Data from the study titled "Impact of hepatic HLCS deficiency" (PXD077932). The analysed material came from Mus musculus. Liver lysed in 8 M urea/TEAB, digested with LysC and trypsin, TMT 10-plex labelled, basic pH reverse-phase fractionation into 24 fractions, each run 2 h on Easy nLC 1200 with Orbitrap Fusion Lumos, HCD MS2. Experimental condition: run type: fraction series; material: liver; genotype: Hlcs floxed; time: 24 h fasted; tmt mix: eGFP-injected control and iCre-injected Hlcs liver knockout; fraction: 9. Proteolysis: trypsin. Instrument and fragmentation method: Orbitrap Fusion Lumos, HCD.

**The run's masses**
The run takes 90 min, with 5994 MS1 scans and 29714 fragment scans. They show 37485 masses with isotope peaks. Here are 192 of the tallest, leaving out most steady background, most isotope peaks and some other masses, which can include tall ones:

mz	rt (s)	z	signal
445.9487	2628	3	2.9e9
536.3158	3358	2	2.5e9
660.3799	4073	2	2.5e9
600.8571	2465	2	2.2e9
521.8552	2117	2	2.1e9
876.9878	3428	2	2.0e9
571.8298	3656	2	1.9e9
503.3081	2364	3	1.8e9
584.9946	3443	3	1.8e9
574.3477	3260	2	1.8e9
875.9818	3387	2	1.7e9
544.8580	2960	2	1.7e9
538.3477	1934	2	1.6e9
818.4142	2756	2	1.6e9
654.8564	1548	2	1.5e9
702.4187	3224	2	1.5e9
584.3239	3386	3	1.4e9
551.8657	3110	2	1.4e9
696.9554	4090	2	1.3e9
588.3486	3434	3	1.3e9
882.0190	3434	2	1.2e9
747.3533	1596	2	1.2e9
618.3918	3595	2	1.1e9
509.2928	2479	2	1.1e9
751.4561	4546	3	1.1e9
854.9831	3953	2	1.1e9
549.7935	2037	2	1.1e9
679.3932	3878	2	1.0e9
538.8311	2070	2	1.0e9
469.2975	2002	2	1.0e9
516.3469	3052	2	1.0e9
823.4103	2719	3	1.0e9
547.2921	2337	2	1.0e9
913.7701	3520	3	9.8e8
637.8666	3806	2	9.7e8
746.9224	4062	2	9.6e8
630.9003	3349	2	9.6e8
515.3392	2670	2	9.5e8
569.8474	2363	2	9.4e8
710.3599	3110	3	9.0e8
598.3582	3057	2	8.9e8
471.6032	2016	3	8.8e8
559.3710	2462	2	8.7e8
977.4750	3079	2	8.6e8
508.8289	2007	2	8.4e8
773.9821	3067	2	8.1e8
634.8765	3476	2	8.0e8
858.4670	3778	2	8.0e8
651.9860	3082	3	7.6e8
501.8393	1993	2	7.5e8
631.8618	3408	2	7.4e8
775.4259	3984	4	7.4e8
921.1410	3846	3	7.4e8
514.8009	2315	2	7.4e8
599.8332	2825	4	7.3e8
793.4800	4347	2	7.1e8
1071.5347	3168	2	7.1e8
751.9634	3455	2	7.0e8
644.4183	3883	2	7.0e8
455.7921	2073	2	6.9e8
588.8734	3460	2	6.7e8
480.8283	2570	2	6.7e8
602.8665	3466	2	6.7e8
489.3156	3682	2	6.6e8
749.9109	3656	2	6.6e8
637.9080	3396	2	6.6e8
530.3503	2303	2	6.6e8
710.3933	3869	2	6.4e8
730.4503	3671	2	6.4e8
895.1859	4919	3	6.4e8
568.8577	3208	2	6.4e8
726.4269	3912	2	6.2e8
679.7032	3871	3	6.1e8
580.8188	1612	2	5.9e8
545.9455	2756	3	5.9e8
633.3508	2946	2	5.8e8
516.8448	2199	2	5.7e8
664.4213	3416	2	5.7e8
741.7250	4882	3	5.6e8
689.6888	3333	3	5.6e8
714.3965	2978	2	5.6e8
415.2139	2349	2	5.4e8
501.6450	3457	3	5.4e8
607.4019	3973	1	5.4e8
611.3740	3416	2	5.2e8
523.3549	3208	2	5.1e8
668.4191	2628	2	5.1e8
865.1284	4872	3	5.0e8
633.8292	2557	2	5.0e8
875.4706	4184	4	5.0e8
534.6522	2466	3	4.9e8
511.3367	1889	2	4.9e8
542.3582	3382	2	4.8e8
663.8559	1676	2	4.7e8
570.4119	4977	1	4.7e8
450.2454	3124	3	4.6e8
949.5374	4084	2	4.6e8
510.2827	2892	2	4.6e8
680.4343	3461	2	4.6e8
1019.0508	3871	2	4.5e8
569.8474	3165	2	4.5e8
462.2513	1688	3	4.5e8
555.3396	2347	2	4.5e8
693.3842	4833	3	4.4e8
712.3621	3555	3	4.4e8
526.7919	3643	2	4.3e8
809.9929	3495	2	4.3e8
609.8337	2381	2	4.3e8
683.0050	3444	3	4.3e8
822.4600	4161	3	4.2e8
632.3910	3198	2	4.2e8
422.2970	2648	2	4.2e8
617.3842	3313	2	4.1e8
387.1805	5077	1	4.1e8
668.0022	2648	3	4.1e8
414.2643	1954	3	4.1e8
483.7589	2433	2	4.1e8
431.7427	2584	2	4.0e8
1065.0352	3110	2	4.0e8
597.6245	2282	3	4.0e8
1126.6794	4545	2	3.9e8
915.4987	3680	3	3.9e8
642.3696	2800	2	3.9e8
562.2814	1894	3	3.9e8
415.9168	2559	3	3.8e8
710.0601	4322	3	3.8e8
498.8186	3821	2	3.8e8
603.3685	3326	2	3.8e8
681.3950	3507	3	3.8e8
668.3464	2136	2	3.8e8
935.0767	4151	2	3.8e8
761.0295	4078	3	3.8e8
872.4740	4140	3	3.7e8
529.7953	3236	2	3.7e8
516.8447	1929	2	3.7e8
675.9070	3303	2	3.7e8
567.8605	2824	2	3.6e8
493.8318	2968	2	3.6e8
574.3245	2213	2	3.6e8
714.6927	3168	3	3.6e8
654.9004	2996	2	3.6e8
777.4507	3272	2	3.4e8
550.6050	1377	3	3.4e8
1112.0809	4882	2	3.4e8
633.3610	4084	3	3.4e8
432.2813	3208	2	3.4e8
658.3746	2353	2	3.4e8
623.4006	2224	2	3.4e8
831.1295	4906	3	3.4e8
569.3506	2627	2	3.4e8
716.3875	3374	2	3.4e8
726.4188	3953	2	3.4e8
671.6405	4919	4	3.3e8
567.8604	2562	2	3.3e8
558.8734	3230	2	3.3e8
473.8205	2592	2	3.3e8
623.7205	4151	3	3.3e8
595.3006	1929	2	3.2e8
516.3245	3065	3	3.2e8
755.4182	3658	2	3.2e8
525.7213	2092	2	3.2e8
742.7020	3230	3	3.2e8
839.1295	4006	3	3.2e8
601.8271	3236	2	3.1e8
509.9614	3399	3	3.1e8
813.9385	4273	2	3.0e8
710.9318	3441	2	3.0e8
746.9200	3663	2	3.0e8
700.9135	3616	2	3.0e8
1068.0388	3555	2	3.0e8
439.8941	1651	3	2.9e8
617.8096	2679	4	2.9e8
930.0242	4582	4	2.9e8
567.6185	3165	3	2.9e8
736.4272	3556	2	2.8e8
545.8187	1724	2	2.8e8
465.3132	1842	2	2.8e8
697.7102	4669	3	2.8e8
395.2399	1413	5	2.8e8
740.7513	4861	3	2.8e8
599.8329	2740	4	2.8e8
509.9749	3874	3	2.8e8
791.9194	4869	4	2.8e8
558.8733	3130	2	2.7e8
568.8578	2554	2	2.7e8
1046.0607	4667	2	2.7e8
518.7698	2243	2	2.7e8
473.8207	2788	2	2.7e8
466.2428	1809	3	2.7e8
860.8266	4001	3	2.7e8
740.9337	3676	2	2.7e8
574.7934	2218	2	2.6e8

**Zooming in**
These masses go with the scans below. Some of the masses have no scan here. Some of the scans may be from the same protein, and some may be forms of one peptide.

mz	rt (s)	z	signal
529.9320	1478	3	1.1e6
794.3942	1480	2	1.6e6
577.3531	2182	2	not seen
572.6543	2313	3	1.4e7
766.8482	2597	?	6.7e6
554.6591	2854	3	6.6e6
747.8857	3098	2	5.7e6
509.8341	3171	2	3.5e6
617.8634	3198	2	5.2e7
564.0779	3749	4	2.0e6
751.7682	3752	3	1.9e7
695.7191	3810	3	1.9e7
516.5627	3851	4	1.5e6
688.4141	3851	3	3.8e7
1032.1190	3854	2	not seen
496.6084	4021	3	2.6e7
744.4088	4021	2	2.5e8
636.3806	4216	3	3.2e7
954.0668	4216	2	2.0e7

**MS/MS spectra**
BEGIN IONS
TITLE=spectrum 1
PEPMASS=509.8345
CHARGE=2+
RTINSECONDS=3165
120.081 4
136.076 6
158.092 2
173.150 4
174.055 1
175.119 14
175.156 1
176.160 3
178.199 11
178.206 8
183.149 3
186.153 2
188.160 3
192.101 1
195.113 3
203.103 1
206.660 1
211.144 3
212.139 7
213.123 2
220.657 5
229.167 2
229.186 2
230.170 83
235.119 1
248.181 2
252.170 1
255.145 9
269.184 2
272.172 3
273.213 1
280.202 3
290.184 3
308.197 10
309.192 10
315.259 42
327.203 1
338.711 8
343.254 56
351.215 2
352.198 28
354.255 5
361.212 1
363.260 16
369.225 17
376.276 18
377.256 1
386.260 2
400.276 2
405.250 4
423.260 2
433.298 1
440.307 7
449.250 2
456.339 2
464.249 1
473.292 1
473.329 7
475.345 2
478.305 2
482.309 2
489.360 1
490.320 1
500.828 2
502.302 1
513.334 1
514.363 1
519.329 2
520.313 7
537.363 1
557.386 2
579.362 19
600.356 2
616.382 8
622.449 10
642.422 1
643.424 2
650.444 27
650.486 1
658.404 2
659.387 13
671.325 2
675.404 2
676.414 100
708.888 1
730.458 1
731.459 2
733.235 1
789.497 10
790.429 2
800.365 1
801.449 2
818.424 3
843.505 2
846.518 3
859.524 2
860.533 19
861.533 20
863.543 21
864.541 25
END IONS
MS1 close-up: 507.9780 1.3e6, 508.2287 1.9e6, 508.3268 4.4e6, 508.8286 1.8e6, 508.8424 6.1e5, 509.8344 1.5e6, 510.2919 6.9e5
Assigned peaks: 158.09 is y1-NH3, 175.12 is y1, 183.15 is internal PL-CO, 195.11 is internal PP, 211.14 is internal PL, 230.17 is intact tag, 255.15 is y2-NH3, 272.17 is y2, 290.18 is y5 2+, 308.20 is internal PPL, 315.26 is a1, 338.71 is y6 2+, 343.25 is b1, 351.22 is y3-H2O, 352.20 is y3-NH3, 369.23 is y3, 405.25 is internal PPLP, 440.31 is b2, 482.31 is y4, 500.83 is p-H2O 2+, 502.30 is internal PPLPP, 537.36 is b3, 579.36 is y5, 622.45 is a4, 650.44 is b4, 659.39 is y6-NH3, 676.41 is y6
Peptide: [+229.1629]-LPPLPPR (98%)

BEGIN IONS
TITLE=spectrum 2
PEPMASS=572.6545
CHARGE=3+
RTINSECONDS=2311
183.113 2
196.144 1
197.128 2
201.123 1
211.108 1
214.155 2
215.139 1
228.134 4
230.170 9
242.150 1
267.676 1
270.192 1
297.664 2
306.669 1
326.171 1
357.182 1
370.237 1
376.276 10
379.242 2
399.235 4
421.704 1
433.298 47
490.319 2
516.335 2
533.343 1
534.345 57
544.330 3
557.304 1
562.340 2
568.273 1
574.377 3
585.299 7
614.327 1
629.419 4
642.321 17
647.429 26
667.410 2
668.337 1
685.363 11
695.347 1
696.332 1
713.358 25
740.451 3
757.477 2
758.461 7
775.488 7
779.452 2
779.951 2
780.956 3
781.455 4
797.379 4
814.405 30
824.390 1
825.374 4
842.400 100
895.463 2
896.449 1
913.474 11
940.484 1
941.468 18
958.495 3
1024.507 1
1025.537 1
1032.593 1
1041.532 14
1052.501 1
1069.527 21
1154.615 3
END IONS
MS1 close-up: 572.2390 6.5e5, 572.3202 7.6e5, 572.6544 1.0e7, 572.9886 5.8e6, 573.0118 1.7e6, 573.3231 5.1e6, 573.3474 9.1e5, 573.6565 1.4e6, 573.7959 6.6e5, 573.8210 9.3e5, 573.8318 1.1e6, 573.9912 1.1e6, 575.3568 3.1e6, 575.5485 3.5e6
Assigned peaks: 197.13 is internal LT-H2O, 214.16 is internal QL-CO, 215.14 is internal LT, 228.13 is internal VQ, 230.17 is intact tag, 242.15 is internal QL, 267.68 is y3 2+, 270.19 is b2, 357.18 is b7 2+, 376.28 is y1, 379.24 is y5-H2O 2+, 399.24 is b3, 421.70 is b8 2+, 433.30 is y2, 516.34 is y3-H2O, 534.35 is y3, 557.30 is a5, 568.27 is b5-NH3, 585.30 is b5, 614.33 is a6, 629.42 is y4-H2O, 642.32 is b6, 647.43 is y4, 685.36 is a7, 695.35 is b7-H2O, 696.33 is b7-NH3, 713.36 is b7, 757.48 is y5-H2O, 758.46 is y5-NH3, 775.49 is y5, 814.41 is a8, 824.39 is b8-H2O, 825.37 is b8-NH3, 842.40 is b8, 913.47 is a9, 941.47 is b9, 1041.53 is a10, 1052.50 is b10-NH3, 1069.53 is b10
Peptide: RLEGEGAEVQLTGK[+229.1629] (99%)

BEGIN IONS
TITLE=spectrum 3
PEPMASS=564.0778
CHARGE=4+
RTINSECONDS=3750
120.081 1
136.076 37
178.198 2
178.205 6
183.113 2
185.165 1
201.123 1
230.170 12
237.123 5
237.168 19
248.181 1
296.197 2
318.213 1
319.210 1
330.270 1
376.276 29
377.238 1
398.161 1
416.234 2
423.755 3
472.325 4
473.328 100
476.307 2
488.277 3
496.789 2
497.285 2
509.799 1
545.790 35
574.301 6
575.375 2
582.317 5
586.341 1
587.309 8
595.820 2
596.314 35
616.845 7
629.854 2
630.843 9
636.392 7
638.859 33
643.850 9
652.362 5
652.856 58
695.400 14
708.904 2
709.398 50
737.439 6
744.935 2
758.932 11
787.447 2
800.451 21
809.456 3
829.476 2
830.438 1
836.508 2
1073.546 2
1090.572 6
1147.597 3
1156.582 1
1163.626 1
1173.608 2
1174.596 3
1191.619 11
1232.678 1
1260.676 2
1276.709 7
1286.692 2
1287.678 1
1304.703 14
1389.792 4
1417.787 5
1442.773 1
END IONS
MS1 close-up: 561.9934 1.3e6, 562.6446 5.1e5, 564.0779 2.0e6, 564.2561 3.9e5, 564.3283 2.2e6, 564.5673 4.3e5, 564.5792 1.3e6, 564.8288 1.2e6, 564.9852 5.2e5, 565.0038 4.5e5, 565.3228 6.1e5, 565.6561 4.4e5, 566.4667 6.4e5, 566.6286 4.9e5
Assigned peaks: 120.08 is imm(F), 136.08 is imm(Y), 183.11 is internal VT-H2O, 201.12 is internal VT, 230.17 is intact tag, 237.17 is y2 2+, 376.28 is y1, 377.24 is b1, 423.76 is b5 2+, 473.33 is y2, 476.31 is b2, 488.28 is b6 2+, 545.79 is b7 2+, 575.38 is b3, 587.31 is b8-H2O 2+, 596.31 is b8 2+, 636.39 is y3, 643.85 is b9-H2O 2+, 652.86 is b9 2+, 695.40 is y10-H2O 2+, 709.40 is b10 2+, 737.44 is y4, 758.93 is b11 2+, 800.45 is b12-H2O 2+, 809.46 is b12 2+, 829.48 is b5-NH3, 836.51 is y5, 1073.55 is b7-NH3, 1090.57 is b7, 1163.63 is a8, 1173.61 is b8-H2O, 1174.60 is b8-NH3, 1191.62 is b8, 1276.71 is a9, 1286.69 is b9-H2O, 1287.68 is b9-NH3, 1304.70 is b9, 1389.79 is y10-H2O, 1417.79 is b10
Peptide: [+229.1629]-FVVRDEDTIIVTYPK[+229.1629] (99%)

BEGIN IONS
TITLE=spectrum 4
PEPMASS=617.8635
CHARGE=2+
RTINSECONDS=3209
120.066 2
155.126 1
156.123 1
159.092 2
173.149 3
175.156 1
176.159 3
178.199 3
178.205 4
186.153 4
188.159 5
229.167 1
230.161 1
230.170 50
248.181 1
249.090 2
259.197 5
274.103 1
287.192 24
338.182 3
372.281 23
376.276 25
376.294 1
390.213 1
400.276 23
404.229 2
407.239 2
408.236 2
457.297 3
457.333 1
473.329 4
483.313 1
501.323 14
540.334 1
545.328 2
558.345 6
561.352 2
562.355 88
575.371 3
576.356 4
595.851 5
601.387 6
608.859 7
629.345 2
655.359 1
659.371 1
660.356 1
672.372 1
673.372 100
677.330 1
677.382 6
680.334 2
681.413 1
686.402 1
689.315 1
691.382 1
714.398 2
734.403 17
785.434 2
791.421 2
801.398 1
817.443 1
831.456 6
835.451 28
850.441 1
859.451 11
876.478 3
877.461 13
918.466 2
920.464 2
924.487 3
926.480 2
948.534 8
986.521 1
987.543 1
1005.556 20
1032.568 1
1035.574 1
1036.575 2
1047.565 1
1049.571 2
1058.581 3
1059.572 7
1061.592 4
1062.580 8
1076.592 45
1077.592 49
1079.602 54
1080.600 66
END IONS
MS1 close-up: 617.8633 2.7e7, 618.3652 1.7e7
Assigned peaks: 159.09 is imm(W), 230.17 is intact tag, 259.20 is a1, 274.10 is internal TGD, 287.19 is b1, 372.28 is a2, 376.28 is y1, 400.28 is b2, 473.33 is a3, 483.31 is b3-H2O, 501.32 is b3, 540.33 is b4-H2O, 545.33 is y2-NH3, 558.35 is b4, 562.36 is y2, 608.86 is p-H2O 2+, 655.36 is b5-H2O, 659.37 is y3-H2O, 660.36 is y3-NH3, 673.37 is b5, 677.38 is y3, 734.40 is y4, 817.44 is y5-H2O, 831.46 is a6, 835.45 is y5, 859.45 is b6, 948.53 is y6
Peptide: [+229.1629]-GITGDWK[+229.1629] (99%)

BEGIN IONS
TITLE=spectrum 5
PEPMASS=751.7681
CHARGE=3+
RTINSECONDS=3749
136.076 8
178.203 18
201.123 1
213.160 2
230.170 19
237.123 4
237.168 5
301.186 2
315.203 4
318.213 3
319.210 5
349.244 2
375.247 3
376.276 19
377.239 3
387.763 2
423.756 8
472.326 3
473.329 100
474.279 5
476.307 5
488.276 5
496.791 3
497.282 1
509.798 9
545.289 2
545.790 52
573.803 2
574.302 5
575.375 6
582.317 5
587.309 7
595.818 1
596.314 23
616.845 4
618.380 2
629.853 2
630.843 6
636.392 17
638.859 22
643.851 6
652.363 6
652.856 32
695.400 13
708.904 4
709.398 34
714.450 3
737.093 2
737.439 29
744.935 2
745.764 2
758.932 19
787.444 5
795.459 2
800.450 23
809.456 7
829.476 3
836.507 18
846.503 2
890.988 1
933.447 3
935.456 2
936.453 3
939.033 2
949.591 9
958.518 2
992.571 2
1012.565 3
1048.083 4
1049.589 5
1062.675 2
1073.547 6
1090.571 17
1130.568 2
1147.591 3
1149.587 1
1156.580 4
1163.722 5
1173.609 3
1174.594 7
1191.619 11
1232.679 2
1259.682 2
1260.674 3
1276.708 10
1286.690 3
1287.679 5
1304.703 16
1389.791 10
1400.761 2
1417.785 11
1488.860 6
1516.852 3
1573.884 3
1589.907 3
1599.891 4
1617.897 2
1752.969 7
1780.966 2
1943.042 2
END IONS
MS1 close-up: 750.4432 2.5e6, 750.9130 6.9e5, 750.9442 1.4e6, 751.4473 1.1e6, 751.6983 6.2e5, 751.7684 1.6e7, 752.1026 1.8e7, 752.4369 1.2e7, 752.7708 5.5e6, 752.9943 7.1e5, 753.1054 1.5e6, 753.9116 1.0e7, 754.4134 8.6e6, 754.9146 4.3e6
The same neutral mass as scan 3, in a different charge state and at about the same time. Recurring here: scan 3's b11 2+, b12 2+, y1, y2, y2 2+, y3, y4 and y5.
Assigned peaks: 136.08 is imm(Y), 201.12 is internal VT, 213.16 is internal IV, 230.17 is intact tag, 237.17 is y2 2+, 349.24 is a1, 376.28 is y1, 377.24 is b1, 423.76 is b5 2+, 473.33 is y2, 476.31 is b2, 488.28 is b6 2+, 545.79 is b7 2+, 575.38 is b3, 587.31 is b8-H2O 2+, 596.31 is b8 2+, 618.38 is y3-H2O, 636.39 is y3, 643.85 is b9-H2O 2+, 652.86 is b9 2+, 695.40 is y10-H2O 2+, 709.40 is b10 2+, 714.45 is b4-NH3, 737.44 is y4, 745.76 is p-H2O 3+, 758.93 is b11 2+, 800.45 is b12-H2O 2+, 809.46 is b12 2+, 829.48 is b5-NH3, 836.51 is y5, 846.50 is b5, 890.99 is b13 2+, 939.03 is y14 2+, 949.59 is y6, 958.52 is b6-NH3, 1062.68 is y7, 1073.55 is b7-NH3, 1090.57 is b7, 1163.72 is y8, 1173.61 is b8-H2O, 1174.59 is b8-NH3, 1191.62 is b8, 1276.71 is a9, 1286.69 is b9-H2O, 1287.68 is b9-NH3, 1304.70 is b9, 1389.79 is y10-H2O, 1400.76 is b10-NH3, 1417.79 is b10, 1488.86 is a11, 1516.85 is b11, 1589.91 is a12, 1599.89 is b12-H2O, 1617.90 is b12, 1752.97 is a13, 1780.97 is b13
Peptide: [+229.1629]-FVVRDEDTIIVTYPK[+229.1629] (99%)

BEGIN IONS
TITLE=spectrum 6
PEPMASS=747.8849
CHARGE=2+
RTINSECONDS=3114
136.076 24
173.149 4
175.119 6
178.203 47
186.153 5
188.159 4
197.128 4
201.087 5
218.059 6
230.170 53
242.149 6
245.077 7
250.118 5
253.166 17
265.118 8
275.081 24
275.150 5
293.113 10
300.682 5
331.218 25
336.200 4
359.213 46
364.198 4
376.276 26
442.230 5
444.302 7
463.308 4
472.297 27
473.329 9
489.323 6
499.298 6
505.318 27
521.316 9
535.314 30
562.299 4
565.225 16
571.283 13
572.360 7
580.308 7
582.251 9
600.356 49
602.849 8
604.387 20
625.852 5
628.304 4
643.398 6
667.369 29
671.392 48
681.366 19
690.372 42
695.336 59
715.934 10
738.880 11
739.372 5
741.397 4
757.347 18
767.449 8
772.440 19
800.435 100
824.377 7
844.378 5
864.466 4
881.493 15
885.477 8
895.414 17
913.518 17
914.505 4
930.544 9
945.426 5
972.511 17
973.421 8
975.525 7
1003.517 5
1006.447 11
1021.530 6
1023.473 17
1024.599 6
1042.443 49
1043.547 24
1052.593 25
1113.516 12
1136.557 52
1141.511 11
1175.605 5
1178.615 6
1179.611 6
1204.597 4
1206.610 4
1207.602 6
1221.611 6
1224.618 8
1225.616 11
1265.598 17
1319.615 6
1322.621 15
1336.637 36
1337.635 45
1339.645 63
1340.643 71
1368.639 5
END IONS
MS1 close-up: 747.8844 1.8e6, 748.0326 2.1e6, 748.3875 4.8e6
Assigned peaks: 136.08 is imm(Y), 230.17 is intact tag, 245.08 is y2-H2O, 331.22 is a1, 359.21 is b1, 442.23 is internal LQAE, 444.30 is a2, 472.30 is b2, 535.31 is b7 2+, 562.30 is internal EIRY, 565.23 is y4-NH3, 572.36 is a3, 582.25 is y4, 600.36 is b3, 643.40 is a4, 671.39 is b4, 681.37 is b9 2+, 695.34 is y5, 738.88 is p-H2O 2+, 739.37 is p-NH3 2+, 772.44 is a5, 800.44 is b5, 824.38 is y6, 895.41 is y7, 913.52 is b6, 1006.45 is y8-NH3, 1023.47 is y8, 1052.59 is b7-NH3, 1136.56 is y9
Peptide: [+229.1629]-ELQAEIRYED (99%)

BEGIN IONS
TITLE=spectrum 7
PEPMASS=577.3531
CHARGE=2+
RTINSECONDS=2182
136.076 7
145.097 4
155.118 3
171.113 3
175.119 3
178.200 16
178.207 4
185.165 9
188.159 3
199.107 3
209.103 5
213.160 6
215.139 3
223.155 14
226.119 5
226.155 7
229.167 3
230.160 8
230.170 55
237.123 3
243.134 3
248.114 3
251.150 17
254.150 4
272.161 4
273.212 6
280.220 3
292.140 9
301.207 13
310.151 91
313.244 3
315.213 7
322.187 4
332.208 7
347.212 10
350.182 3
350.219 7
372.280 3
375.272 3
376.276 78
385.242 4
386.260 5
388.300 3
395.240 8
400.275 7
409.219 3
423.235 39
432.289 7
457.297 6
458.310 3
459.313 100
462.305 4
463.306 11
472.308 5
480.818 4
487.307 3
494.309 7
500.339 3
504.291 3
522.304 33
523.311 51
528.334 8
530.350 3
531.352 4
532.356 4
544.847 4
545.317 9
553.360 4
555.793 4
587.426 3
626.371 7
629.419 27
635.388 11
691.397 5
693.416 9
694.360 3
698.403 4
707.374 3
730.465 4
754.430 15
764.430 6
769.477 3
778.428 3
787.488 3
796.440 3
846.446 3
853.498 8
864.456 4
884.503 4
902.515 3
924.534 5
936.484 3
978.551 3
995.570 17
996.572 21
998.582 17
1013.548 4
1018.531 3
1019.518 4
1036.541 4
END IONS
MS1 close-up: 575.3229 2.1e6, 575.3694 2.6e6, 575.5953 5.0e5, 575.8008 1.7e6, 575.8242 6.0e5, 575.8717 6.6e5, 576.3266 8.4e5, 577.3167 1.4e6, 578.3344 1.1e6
Assigned peaks: 136.08 is imm(Y), 230.17 is intact tag, 273.21 is a1, 301.21 is b1, 372.28 is a2, 376.28 is y1, 400.28 is b2, 457.30 is b3, 463.31 is y2, 500.34 is a4, 528.33 is b4, 626.37 is y3, 691.40 is b5, 754.43 is y5, 778.43 is b6, 853.50 is y6
Peptide: [+229.1629]-AVGAYSK[+229.1629] (99%)

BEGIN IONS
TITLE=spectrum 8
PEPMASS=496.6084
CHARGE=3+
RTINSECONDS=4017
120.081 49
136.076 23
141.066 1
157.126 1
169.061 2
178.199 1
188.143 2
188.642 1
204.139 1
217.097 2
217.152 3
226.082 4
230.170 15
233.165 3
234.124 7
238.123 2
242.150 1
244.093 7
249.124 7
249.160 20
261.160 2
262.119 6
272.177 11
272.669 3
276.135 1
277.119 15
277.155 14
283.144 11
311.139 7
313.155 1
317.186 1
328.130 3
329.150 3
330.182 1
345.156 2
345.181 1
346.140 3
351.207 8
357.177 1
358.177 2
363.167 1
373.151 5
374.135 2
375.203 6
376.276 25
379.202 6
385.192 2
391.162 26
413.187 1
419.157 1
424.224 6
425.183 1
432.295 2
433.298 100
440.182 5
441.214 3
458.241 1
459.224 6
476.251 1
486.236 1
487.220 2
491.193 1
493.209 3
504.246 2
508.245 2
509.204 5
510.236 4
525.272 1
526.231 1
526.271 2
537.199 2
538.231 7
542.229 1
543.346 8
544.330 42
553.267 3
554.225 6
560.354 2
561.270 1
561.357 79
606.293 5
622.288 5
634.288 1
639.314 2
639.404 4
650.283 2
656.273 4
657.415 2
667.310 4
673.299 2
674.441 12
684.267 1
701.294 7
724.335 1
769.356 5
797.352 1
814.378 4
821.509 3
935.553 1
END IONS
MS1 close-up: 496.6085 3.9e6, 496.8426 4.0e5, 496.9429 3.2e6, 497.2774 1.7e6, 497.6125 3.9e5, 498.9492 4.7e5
Assigned peaks: 120.08 is imm(F), 136.08 is imm(Y), 188.64 is y1 2+, 217.15 is y2 2+, 226.08 is internal EN-H2O, 230.17 is intact tag, 233.17 is internal FL-CO, 234.12 is internal NF-CO, 242.15 is internal LQ, 244.09 is internal EN, 249.12 is internal FE-CO, 249.16 is a2, 261.16 is internal FL, 262.12 is internal NF, 272.67 is y3-NH3 2+, 277.12 is internal FE, 277.16 is b2, 283.14 is internal YF-CO, 311.14 is internal YF, 373.15 is internal FEN-H2O, 375.20 is internal NFL, 376.28 is y1, 391.16 is internal FEN, 424.22 is b3, 433.30 is y2, 440.18 is internal YFE, 504.25 is internal ENFL, 525.27 is a4, 538.23 is internal FENF, 543.35 is y3-H2O, 544.33 is y3-NH3, 553.27 is b4, 554.23 is internal YFEN, 561.36 is y3, 639.31 is a5, 650.28 is b5-NH3, 657.42 is y4-NH3, 667.31 is b5, 674.44 is y4, 797.35 is b6-NH3, 814.38 is b6, 821.51 is y5, 935.55 is y6
Peptide: IYFENFLQGK[+229.1629] (99%)

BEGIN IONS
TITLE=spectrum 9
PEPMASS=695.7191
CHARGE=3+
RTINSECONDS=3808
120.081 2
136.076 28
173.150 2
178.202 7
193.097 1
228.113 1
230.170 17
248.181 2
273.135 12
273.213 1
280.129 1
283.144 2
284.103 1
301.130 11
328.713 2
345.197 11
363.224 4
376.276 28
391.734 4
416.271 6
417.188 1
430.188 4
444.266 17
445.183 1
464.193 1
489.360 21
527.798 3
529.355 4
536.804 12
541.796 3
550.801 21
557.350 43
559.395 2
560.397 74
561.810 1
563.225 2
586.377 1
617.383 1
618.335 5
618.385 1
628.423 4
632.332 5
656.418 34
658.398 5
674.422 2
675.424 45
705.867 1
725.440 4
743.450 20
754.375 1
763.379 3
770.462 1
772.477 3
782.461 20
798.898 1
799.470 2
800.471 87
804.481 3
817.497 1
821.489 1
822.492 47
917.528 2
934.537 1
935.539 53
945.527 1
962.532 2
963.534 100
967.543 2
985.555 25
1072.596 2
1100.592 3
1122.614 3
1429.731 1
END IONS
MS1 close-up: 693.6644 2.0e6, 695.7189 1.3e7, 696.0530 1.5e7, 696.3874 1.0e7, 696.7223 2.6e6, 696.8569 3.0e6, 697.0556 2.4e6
Assigned peaks: 120.08 is imm(F), 136.08 is imm(Y), 230.17 is intact tag, 273.14 is internal YH-CO, 301.13 is internal YH, 345.20 is b1, 376.28 is y1, 416.27 is a2, 444.27 is b2, 445.18 is internal SGYH, 464.19 is internal YHY, 489.36 is y2, 529.36 is a3, 541.80 is b8-H2O 2+, 550.80 is b8 2+, 557.35 is b3, 560.40 is y3, 561.81 is y7 2+, 563.23 is internal HYFN[+0.9840], 628.42 is a4, 632.33 is b9 2+, 656.42 is b4, 658.40 is y4-NH3, 675.42 is y4, 705.87 is b10 2+, 725.44 is b5-H2O, 743.45 is b5, 754.38 is b11-H2O 2+, 763.38 is b11 2+, 772.48 is a6, 782.46 is b6-H2O, 798.90 is b12 2+, 800.47 is b6, 822.49 is y5, 935.54 is a7, 945.53 is b7-H2O, 963.53 is b7, 985.56 is y6, 1072.60 is a8, 1100.59 is b8, 1122.61 is y7, 1429.73 is y10
Peptide: [+229.1629]-DVLVSGYHYFN[+0.9840]ALK[+229.1629] (99%)

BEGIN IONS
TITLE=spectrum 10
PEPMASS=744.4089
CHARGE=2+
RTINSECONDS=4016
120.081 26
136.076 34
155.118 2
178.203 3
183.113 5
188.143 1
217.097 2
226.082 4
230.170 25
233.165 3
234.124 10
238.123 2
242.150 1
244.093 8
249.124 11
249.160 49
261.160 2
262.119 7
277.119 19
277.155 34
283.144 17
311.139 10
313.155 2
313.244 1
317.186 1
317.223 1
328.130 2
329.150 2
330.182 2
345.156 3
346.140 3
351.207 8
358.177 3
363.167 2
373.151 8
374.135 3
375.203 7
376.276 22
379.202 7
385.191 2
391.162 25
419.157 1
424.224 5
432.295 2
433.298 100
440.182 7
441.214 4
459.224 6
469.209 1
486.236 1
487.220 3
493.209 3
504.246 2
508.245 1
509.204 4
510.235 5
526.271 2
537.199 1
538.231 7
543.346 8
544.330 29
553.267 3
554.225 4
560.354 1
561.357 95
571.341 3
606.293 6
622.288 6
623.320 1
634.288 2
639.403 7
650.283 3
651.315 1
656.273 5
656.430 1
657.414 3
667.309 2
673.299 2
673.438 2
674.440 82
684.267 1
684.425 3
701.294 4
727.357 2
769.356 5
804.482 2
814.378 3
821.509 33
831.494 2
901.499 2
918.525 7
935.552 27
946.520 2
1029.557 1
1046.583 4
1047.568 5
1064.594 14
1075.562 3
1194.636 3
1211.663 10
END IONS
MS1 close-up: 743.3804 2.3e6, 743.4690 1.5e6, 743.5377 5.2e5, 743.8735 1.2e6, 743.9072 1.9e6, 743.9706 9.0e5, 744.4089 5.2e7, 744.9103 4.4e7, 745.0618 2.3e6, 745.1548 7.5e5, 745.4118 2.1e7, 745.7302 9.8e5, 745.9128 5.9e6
The same neutral mass as scan 8, at another charge and at about the same time. The peaks in common include that scan's b5, b6, y1, y2, y3, y4, y5 and y6.
Assigned peaks: 120.08 is imm(F), 136.08 is imm(Y), 226.08 is internal EN-H2O, 230.17 is intact tag, 233.17 is internal FL-CO, 234.12 is internal NF-CO, 242.15 is internal LQ, 244.09 is internal EN, 249.12 is internal FE-CO, 249.16 is a2, 261.16 is internal FL, 262.12 is internal NF, 277.12 is internal FE, 277.16 is b2, 283.14 is internal YF-CO, 311.14 is internal YF, 373.15 is internal FEN-H2O, 375.20 is internal NFL, 376.28 is y1, 391.16 is internal FEN, 424.22 is b3, 433.30 is y2, 440.18 is internal YFE, 504.25 is internal ENFL, 538.23 is internal FENF, 543.35 is y3-H2O, 544.33 is y3-NH3, 553.27 is b4, 554.23 is internal YFEN, 561.36 is y3, 650.28 is b5-NH3, 656.43 is y4-H2O, 657.41 is y4-NH3, 667.31 is b5, 674.44 is y4, 804.48 is y5-NH3, 814.38 is b6, 821.51 is y5, 918.53 is y6-NH3, 935.55 is y6, 1046.58 is y7-H2O, 1047.57 is y7-NH3, 1064.59 is y7, 1194.64 is y8-NH3, 1211.66 is y8
Peptide: IYFENFLQGK[+229.1629] (99%)

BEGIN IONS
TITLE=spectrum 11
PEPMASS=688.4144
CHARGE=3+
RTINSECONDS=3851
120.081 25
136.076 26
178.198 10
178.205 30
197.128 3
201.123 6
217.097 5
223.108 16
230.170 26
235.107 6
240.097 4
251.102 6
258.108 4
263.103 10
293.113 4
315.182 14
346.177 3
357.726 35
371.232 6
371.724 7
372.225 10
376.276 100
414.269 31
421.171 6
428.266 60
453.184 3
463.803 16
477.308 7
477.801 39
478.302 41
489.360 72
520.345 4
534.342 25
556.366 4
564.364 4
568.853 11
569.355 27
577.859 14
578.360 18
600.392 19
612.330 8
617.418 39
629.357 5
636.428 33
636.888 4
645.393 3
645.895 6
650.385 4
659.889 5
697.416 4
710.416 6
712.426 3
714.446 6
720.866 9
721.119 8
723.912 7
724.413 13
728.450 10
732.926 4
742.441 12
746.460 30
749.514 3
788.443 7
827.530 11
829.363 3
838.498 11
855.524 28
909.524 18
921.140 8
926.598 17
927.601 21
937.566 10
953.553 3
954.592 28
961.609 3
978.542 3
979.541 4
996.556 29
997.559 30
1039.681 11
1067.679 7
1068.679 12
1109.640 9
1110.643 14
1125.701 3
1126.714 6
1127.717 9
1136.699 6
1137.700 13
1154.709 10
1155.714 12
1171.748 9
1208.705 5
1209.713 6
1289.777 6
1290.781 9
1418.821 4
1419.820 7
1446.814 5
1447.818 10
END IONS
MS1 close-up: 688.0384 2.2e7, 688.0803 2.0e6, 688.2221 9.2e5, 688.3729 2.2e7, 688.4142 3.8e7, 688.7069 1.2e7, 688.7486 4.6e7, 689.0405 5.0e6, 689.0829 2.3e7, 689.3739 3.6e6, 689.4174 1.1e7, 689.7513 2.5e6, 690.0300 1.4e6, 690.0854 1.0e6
Assigned peaks: 136.08 is imm(Y), 201.12 is internal LS, 223.11 is internal SY-CO, 230.17 is intact tag, 240.10 is internal EQ-H2O, 251.10 is internal SY, 258.11 is internal EQ, 293.11 is internal YE, 315.18 is b3 2+, 371.72 is b4 2+, 376.28 is y1, 421.17 is internal YEQ, 428.27 is b5 2+, 477.80 is b6 2+, 478.30 is b6 2+ M+1, 489.36 is y2, 534.34 is b7 2+, 568.85 is b8-H2O 2+, 577.86 is b8 2+, 578.36 is b8 2+ M+1, 600.39 is y3-NH3, 612.33 is b3-NH3, 617.42 is y3, 629.36 is b3, 650.39 is b9-H2O 2+, 714.45 is a4, 723.91 is b10 2+, 728.45 is y4-H2O, 742.44 is b4, 746.46 is y4, 827.53 is a5, 838.50 is b5-NH3, 855.52 is b5, 909.52 is y5, 926.60 is a6, 937.57 is b6-NH3, 954.59 is b6, 978.54 is y6-H2O, 979.54 is y6-H2O M+1, 996.56 is y6, 997.56 is y6 M+1, 1039.68 is a7, 1067.68 is b7, 1109.64 is y7, 1126.71 is a8, 1136.70 is b8-H2O, 1154.71 is b8, 1155.71 is b8 M+1, 1208.71 is y8, 1209.71 is y8 M+1, 1418.82 is a10, 1419.82 is a10 M+1, 1446.81 is b10
Peptide: [+229.1629]-RENILVLSYEQLK[+229.1629] (99%)

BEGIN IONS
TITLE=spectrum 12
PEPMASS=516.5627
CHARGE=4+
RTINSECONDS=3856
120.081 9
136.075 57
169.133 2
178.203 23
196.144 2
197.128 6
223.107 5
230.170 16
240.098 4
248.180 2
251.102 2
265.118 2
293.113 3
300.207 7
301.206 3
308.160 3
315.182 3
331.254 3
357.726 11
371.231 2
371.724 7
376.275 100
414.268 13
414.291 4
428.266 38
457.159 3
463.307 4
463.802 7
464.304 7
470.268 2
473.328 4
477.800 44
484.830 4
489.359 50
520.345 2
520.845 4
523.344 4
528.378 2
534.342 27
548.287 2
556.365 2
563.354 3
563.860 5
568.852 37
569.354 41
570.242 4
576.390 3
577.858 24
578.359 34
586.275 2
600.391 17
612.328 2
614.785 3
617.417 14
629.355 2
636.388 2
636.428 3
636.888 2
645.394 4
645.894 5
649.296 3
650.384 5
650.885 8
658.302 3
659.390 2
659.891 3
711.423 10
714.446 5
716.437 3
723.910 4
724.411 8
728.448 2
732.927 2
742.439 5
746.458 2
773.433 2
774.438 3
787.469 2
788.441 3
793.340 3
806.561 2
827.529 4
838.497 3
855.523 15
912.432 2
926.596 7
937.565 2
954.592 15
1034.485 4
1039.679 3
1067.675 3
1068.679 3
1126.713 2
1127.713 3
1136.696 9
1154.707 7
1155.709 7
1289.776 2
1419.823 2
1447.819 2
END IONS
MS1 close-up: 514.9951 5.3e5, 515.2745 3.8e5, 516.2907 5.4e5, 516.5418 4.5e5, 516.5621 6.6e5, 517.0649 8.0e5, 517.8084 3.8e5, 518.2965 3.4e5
Same neutral mass as scan 11, in a different charge state and at about the same time. The peaks in common include that scan's b7 2+, b8, b8 2+, b10 2+, y1, y2, y3 and y4.
Assigned peaks: 136.08 is imm(Y), 223.11 is internal SY-CO, 230.17 is intact tag, 251.10 is internal SY, 265.12 is internal YE-CO, 293.11 is internal YE, 315.18 is b3 2+, 371.72 is b4 2+, 376.28 is y1, 428.27 is b5 2+, 477.80 is b6 2+, 489.36 is y2, 534.34 is b7 2+, 568.85 is b8-H2O 2+, 569.35 is b8-H2O 2+ M+1, 577.86 is b8 2+, 600.39 is y3-NH3, 612.33 is b3-NH3, 617.42 is y3, 629.36 is b3, 650.38 is b9-H2O 2+, 659.39 is b9 2+, 659.89 is b9 2+ M+1, 714.45 is a4, 723.91 is b10 2+, 728.45 is y4-H2O, 742.44 is b4, 746.46 is y4, 827.53 is a5, 838.50 is b5-NH3, 855.52 is b5, 926.60 is a6, 937.57 is b6-NH3, 954.59 is b6, 1039.68 is a7, 1067.68 is b7, 1068.68 is b7 M+1, 1126.71 is a8, 1136.70 is b8-H2O, 1154.71 is b8, 1155.71 is b8 M+1
Peptide: [+229.1629]-RENILVLSYEQLK[+229.1629] (99%)

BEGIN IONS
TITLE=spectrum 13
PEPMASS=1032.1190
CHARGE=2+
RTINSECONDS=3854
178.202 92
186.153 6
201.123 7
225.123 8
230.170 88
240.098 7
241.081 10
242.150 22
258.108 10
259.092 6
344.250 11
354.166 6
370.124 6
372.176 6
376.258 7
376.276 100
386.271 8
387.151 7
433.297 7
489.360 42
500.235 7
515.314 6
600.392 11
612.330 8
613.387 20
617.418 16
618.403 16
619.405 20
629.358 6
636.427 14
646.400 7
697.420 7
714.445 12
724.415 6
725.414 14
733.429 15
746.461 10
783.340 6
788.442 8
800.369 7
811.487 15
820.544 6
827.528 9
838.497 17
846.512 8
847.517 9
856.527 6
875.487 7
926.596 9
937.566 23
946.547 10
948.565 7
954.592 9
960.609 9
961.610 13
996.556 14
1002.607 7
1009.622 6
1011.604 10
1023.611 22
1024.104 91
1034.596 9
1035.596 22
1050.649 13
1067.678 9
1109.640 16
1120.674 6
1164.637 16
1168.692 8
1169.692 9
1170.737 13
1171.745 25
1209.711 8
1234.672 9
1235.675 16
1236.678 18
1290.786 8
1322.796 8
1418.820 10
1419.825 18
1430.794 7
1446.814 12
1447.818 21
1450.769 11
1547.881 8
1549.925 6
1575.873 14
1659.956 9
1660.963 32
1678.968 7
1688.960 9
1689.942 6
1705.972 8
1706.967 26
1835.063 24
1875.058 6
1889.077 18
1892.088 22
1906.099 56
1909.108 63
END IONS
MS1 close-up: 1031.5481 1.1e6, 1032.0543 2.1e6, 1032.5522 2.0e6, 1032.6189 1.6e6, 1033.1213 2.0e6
Same neutral mass as scan 12, in a different charge state and at about the same time. Recurring here: that scan's b3, b6, b7, y1, y2, y3 and y4.
Assigned peaks: 230.17 is intact tag, 376.28 is y1, 386.27 is b1, 489.36 is y2, 515.31 is b2, 600.39 is y3-NH3, 612.33 is b3-NH3, 617.42 is y3, 629.36 is b3, 725.41 is b4-NH3, 746.46 is y4, 838.50 is b5-NH3, 926.60 is a6, 937.57 is b6-NH3, 954.59 is b6, 996.56 is y6, 1023.61 is p-NH3 2+, 1050.65 is b7-NH3, 1067.68 is b7, 1109.64 is y7, 1418.82 is a10, 1446.81 is b10, 1659.96 is y12-H2O
Peptide: [+229.1629]-RENILVLSYEQLK[+229.1629] (99%)

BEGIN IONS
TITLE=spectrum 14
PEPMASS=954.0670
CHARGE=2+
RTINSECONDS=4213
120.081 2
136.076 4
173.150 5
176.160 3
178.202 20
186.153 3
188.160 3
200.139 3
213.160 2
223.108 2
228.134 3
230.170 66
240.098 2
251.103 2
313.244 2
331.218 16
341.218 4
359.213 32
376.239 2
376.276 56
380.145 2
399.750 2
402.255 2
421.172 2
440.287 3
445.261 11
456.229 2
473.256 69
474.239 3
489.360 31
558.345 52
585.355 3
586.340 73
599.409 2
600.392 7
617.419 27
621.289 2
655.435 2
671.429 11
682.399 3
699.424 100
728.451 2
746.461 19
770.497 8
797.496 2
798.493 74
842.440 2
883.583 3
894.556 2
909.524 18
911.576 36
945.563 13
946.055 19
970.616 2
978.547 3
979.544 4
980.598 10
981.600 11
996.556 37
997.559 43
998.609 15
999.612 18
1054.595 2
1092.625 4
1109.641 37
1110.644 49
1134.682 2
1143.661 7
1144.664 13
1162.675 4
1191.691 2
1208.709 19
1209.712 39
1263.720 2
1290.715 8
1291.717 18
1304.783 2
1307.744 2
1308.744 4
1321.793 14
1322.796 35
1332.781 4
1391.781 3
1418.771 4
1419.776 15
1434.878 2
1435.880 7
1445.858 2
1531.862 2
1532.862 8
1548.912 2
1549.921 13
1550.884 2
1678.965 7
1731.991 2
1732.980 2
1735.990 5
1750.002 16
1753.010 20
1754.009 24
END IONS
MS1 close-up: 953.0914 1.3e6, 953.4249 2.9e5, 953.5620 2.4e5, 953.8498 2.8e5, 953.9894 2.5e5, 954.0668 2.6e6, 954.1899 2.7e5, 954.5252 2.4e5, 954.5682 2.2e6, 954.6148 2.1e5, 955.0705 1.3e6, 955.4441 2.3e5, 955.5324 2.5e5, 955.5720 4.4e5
Against scan 11, the neutral mass is about 156.10 Da lighter. Shared peaks include that scan's y1, y2, y3, y4, y5, y6, y7 and y8. Shifted by that mass: that scan's b3 to 473.26 (b2 here), b4 to 586.34 (b3 here), b5 to 699.42 (b4 here), b6 to 798.49 (b5 here), b7 to 911.58 (b6 here).
Assigned peaks: 136.08 is imm(Y), 200.14 is internal NI-CO, 213.16 is internal LV, 223.11 is internal SY-CO, 228.13 is internal NI, 230.17 is intact tag, 251.10 is internal SY, 331.22 is a1, 341.22 is internal NIL, 359.21 is b1, 376.28 is y1, 380.15 is internal SYE, 421.17 is internal YEQ, 440.29 is internal NILV, 445.26 is a2, 456.23 is b2-NH3, 473.26 is b2, 489.36 is y2, 558.35 is a3, 586.34 is b3, 599.41 is y3-H2O, 600.39 is y3-NH3, 617.42 is y3, 671.43 is a4, 682.40 is b4-NH3, 699.42 is b4, 728.45 is y4-H2O, 746.46 is y4, 770.50 is a5, 798.49 is b5, 883.58 is a6, 894.56 is b6-NH3, 909.52 is y5, 911.58 is b6, 945.56 is p-NH3 2+, 970.62 is a7, 978.55 is y6-H2O, 980.60 is b7-H2O, 981.60 is b7-H2O M+1, 996.56 is y6, 997.56 is y6 M+1, 998.61 is b7, 999.61 is b7 M+1, 1092.63 is y7-NH3, 1109.64 is y7, 1110.64 is y7 M+1, 1143.66 is b8-H2O, 1191.69 is y8-NH3, 1208.71 is y8, 1290.72 is b9, 1321.79 is y9, 1418.77 is b10, 1434.88 is y10, 1531.86 is b11, 1548.91 is y11
Peptide: [+229.1629]-ENILVLSYEQLK[+229.1629] (99%)

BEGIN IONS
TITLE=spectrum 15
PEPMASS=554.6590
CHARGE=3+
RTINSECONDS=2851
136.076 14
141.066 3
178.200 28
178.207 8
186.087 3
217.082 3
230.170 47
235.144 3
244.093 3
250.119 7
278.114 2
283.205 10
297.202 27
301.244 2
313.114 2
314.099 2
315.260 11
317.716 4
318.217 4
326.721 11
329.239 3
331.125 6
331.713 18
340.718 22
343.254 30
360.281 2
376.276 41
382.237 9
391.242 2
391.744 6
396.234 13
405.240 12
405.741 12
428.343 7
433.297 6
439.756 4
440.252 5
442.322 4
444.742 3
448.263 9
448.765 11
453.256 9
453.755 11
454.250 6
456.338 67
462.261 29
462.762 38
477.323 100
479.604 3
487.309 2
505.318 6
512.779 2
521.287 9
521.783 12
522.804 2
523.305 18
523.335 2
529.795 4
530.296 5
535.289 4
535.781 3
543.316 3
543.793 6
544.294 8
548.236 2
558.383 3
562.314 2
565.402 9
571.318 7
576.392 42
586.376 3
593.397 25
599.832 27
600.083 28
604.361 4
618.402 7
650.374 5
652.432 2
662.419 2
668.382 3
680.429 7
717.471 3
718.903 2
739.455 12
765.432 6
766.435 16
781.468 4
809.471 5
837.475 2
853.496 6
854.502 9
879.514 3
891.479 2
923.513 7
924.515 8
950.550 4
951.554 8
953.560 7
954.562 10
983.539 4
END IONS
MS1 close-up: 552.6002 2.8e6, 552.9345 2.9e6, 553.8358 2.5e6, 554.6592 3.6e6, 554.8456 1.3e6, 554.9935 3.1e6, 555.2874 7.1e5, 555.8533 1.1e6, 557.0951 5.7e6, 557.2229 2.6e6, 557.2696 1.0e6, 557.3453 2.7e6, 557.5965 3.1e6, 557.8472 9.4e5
Assigned peaks: 136.08 is imm(Y), 217.08 is internal SE, 230.17 is intact tag, 244.09 is internal EN, 250.12 is internal NY-CO, 278.11 is internal NY, 297.20 is b3 2+, 313.11 is internal SEN-H2O, 315.26 is a1, 331.13 is internal SEN, 331.71 is b4-H2O 2+, 340.72 is b4 2+, 343.25 is b1, 376.28 is y1, 396.23 is b5-H2O 2+, 405.24 is b5 2+, 405.74 is b5 2+ M+1, 428.34 is a2, 453.26 is b6-H2O 2+, 456.34 is b2, 462.26 is b6 2+, 477.32 is y2, 535.29 is y7 2+, 543.79 is b7 2+, 544.29 is b7 2+ M+1, 558.38 is y3-H2O, 565.40 is a3, 576.39 is y3, 593.40 is b3, 652.43 is a4, 662.42 is b4-H2O, 680.43 is b4, 739.46 is y4, 809.47 is b5, 853.50 is y5, 923.51 is b6
Peptide: [+229.1629]-LLHSENYVTK[+229.1629] (99%)

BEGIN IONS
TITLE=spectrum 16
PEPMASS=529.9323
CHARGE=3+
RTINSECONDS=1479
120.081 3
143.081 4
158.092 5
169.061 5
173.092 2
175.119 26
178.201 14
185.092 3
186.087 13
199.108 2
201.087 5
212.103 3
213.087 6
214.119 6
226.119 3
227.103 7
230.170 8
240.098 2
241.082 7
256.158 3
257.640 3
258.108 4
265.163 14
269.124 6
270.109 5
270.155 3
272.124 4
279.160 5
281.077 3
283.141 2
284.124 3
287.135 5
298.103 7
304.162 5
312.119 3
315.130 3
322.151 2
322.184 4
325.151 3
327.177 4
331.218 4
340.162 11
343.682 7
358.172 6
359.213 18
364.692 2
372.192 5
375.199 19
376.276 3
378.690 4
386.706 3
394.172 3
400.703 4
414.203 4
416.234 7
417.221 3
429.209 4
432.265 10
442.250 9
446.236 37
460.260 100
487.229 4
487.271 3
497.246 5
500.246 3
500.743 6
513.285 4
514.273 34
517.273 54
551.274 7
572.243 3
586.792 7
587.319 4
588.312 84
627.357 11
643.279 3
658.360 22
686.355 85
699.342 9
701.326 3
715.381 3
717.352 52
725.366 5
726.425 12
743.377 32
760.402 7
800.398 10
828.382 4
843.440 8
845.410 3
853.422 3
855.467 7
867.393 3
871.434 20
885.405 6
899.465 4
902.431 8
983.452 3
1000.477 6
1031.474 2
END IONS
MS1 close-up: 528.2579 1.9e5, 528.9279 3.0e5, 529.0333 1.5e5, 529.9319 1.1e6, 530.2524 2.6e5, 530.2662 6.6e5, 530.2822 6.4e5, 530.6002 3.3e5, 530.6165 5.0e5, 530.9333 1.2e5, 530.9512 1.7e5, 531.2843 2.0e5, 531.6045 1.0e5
Assigned peaks: 143.08 is internal AA, 158.09 is y1-NH3, 173.09 is internal EA-CO, 175.12 is y1, 186.09 is internal GQ, 199.11 is internal TP, 201.09 is internal EA, 214.12 is internal AAA, 227.10 is internal PE, 230.17 is intact tag, 240.10 is internal QE-H2O, 258.11 is internal QE, 272.12 is internal EAA, 284.12 is internal PEG, 287.14 is y2-NH3, 304.16 is y2, 315.13 is internal EGQ, 331.22 is a1, 358.17 is y3-NH3, 359.21 is b1, 375.20 is y3, 414.20 is y8-H2O 2+, 429.21 is y4-NH3, 432.27 is a2, 442.25 is b2-H2O, 446.24 is y4, 460.26 is b2, 500.25 is y5-NH3, 517.27 is y5, 588.31 is y6, 658.36 is a4, 686.36 is b4, 699.34 is y7-H2O, 715.38 is a5, 717.35 is y7, 725.37 is b5-H2O, 743.38 is b5, 828.38 is y8-NH3, 843.44 is a6, 845.41 is y8, 853.42 is b6-H2O, 871.43 is b6, 885.41 is y9-NH3, 902.43 is y9, 983.45 is b7-NH3, 1000.48 is b7, 1031.47 is y10
Peptide: [+229.1629]-ETPEGQEAAAAER (99%)

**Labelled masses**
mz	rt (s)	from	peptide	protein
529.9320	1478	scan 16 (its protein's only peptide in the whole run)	[+229.1629]-ETPEGQEAAAAER	Slc7a6os (rests on one peptide)
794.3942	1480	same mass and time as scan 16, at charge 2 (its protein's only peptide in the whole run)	[+229.1629]-ETPEGQEAAAAER	Slc7a6os (rests on one peptide)
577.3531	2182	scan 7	[+229.1629]-AVGAYSK[+229.1629]	Protease 1 (P15636) of Achromobacter lyticus, a contaminant
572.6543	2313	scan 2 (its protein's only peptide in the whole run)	RLEGEGAEVQLTGK[+229.1629]	Sdsl (rests on one peptide)
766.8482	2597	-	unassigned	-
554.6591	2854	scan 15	[+229.1629]-LLHSENYVTK[+229.1629]	Cab39
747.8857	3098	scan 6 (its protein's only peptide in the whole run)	[+229.1629]-ELQAEIRYED	Protein C19orf12 homolog (Q8WUR0) (rests on one peptide)
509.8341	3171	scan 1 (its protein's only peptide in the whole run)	[+229.1629]-LPPLPPR	Helz (or a close relative) (rests on one peptide)
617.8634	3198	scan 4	[+229.1629]-GITGDWK[+229.1629]	Sult2a8
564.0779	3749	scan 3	[+229.1629]-FVVRDEDTIIVTYPK[+229.1629]	Sult2a8
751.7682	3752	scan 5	[+229.1629]-FVVRDEDTIIVTYPK[+229.1629]	Sult2a8
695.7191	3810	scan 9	[+229.1629]-DVLVSGYHYFN[+0.9840]ALK[+229.1629]	Sult2a8
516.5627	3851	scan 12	[+229.1629]-RENILVLSYEQLK[+229.1629]	Sult2a8
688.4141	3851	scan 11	[+229.1629]-RENILVLSYEQLK[+229.1629]	Sult2a8
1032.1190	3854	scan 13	[+229.1629]-RENILVLSYEQLK[+229.1629]	Sult2a8
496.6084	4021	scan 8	IYFENFLQGK[+229.1629]	Sult2a8
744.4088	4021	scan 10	IYFENFLQGK[+229.1629]	Sult2a8
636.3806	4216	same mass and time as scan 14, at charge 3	[+229.1629]-ENILVLSYEQLK[+229.1629]	Sult2a8
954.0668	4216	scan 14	[+229.1629]-ENILVLSYEQLK[+229.1629]	Sult2a8

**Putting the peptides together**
- Scans 3, 4, 5, 8, 9, 10, 11, 12, 13 and 14: 6 peptides of Sulfotransferase 2A8 (Sult2a8, Q8BGL3). These scans cover residues 30-44, 125-138, 148-157, 176-188 and 246-252 of its 282 residues.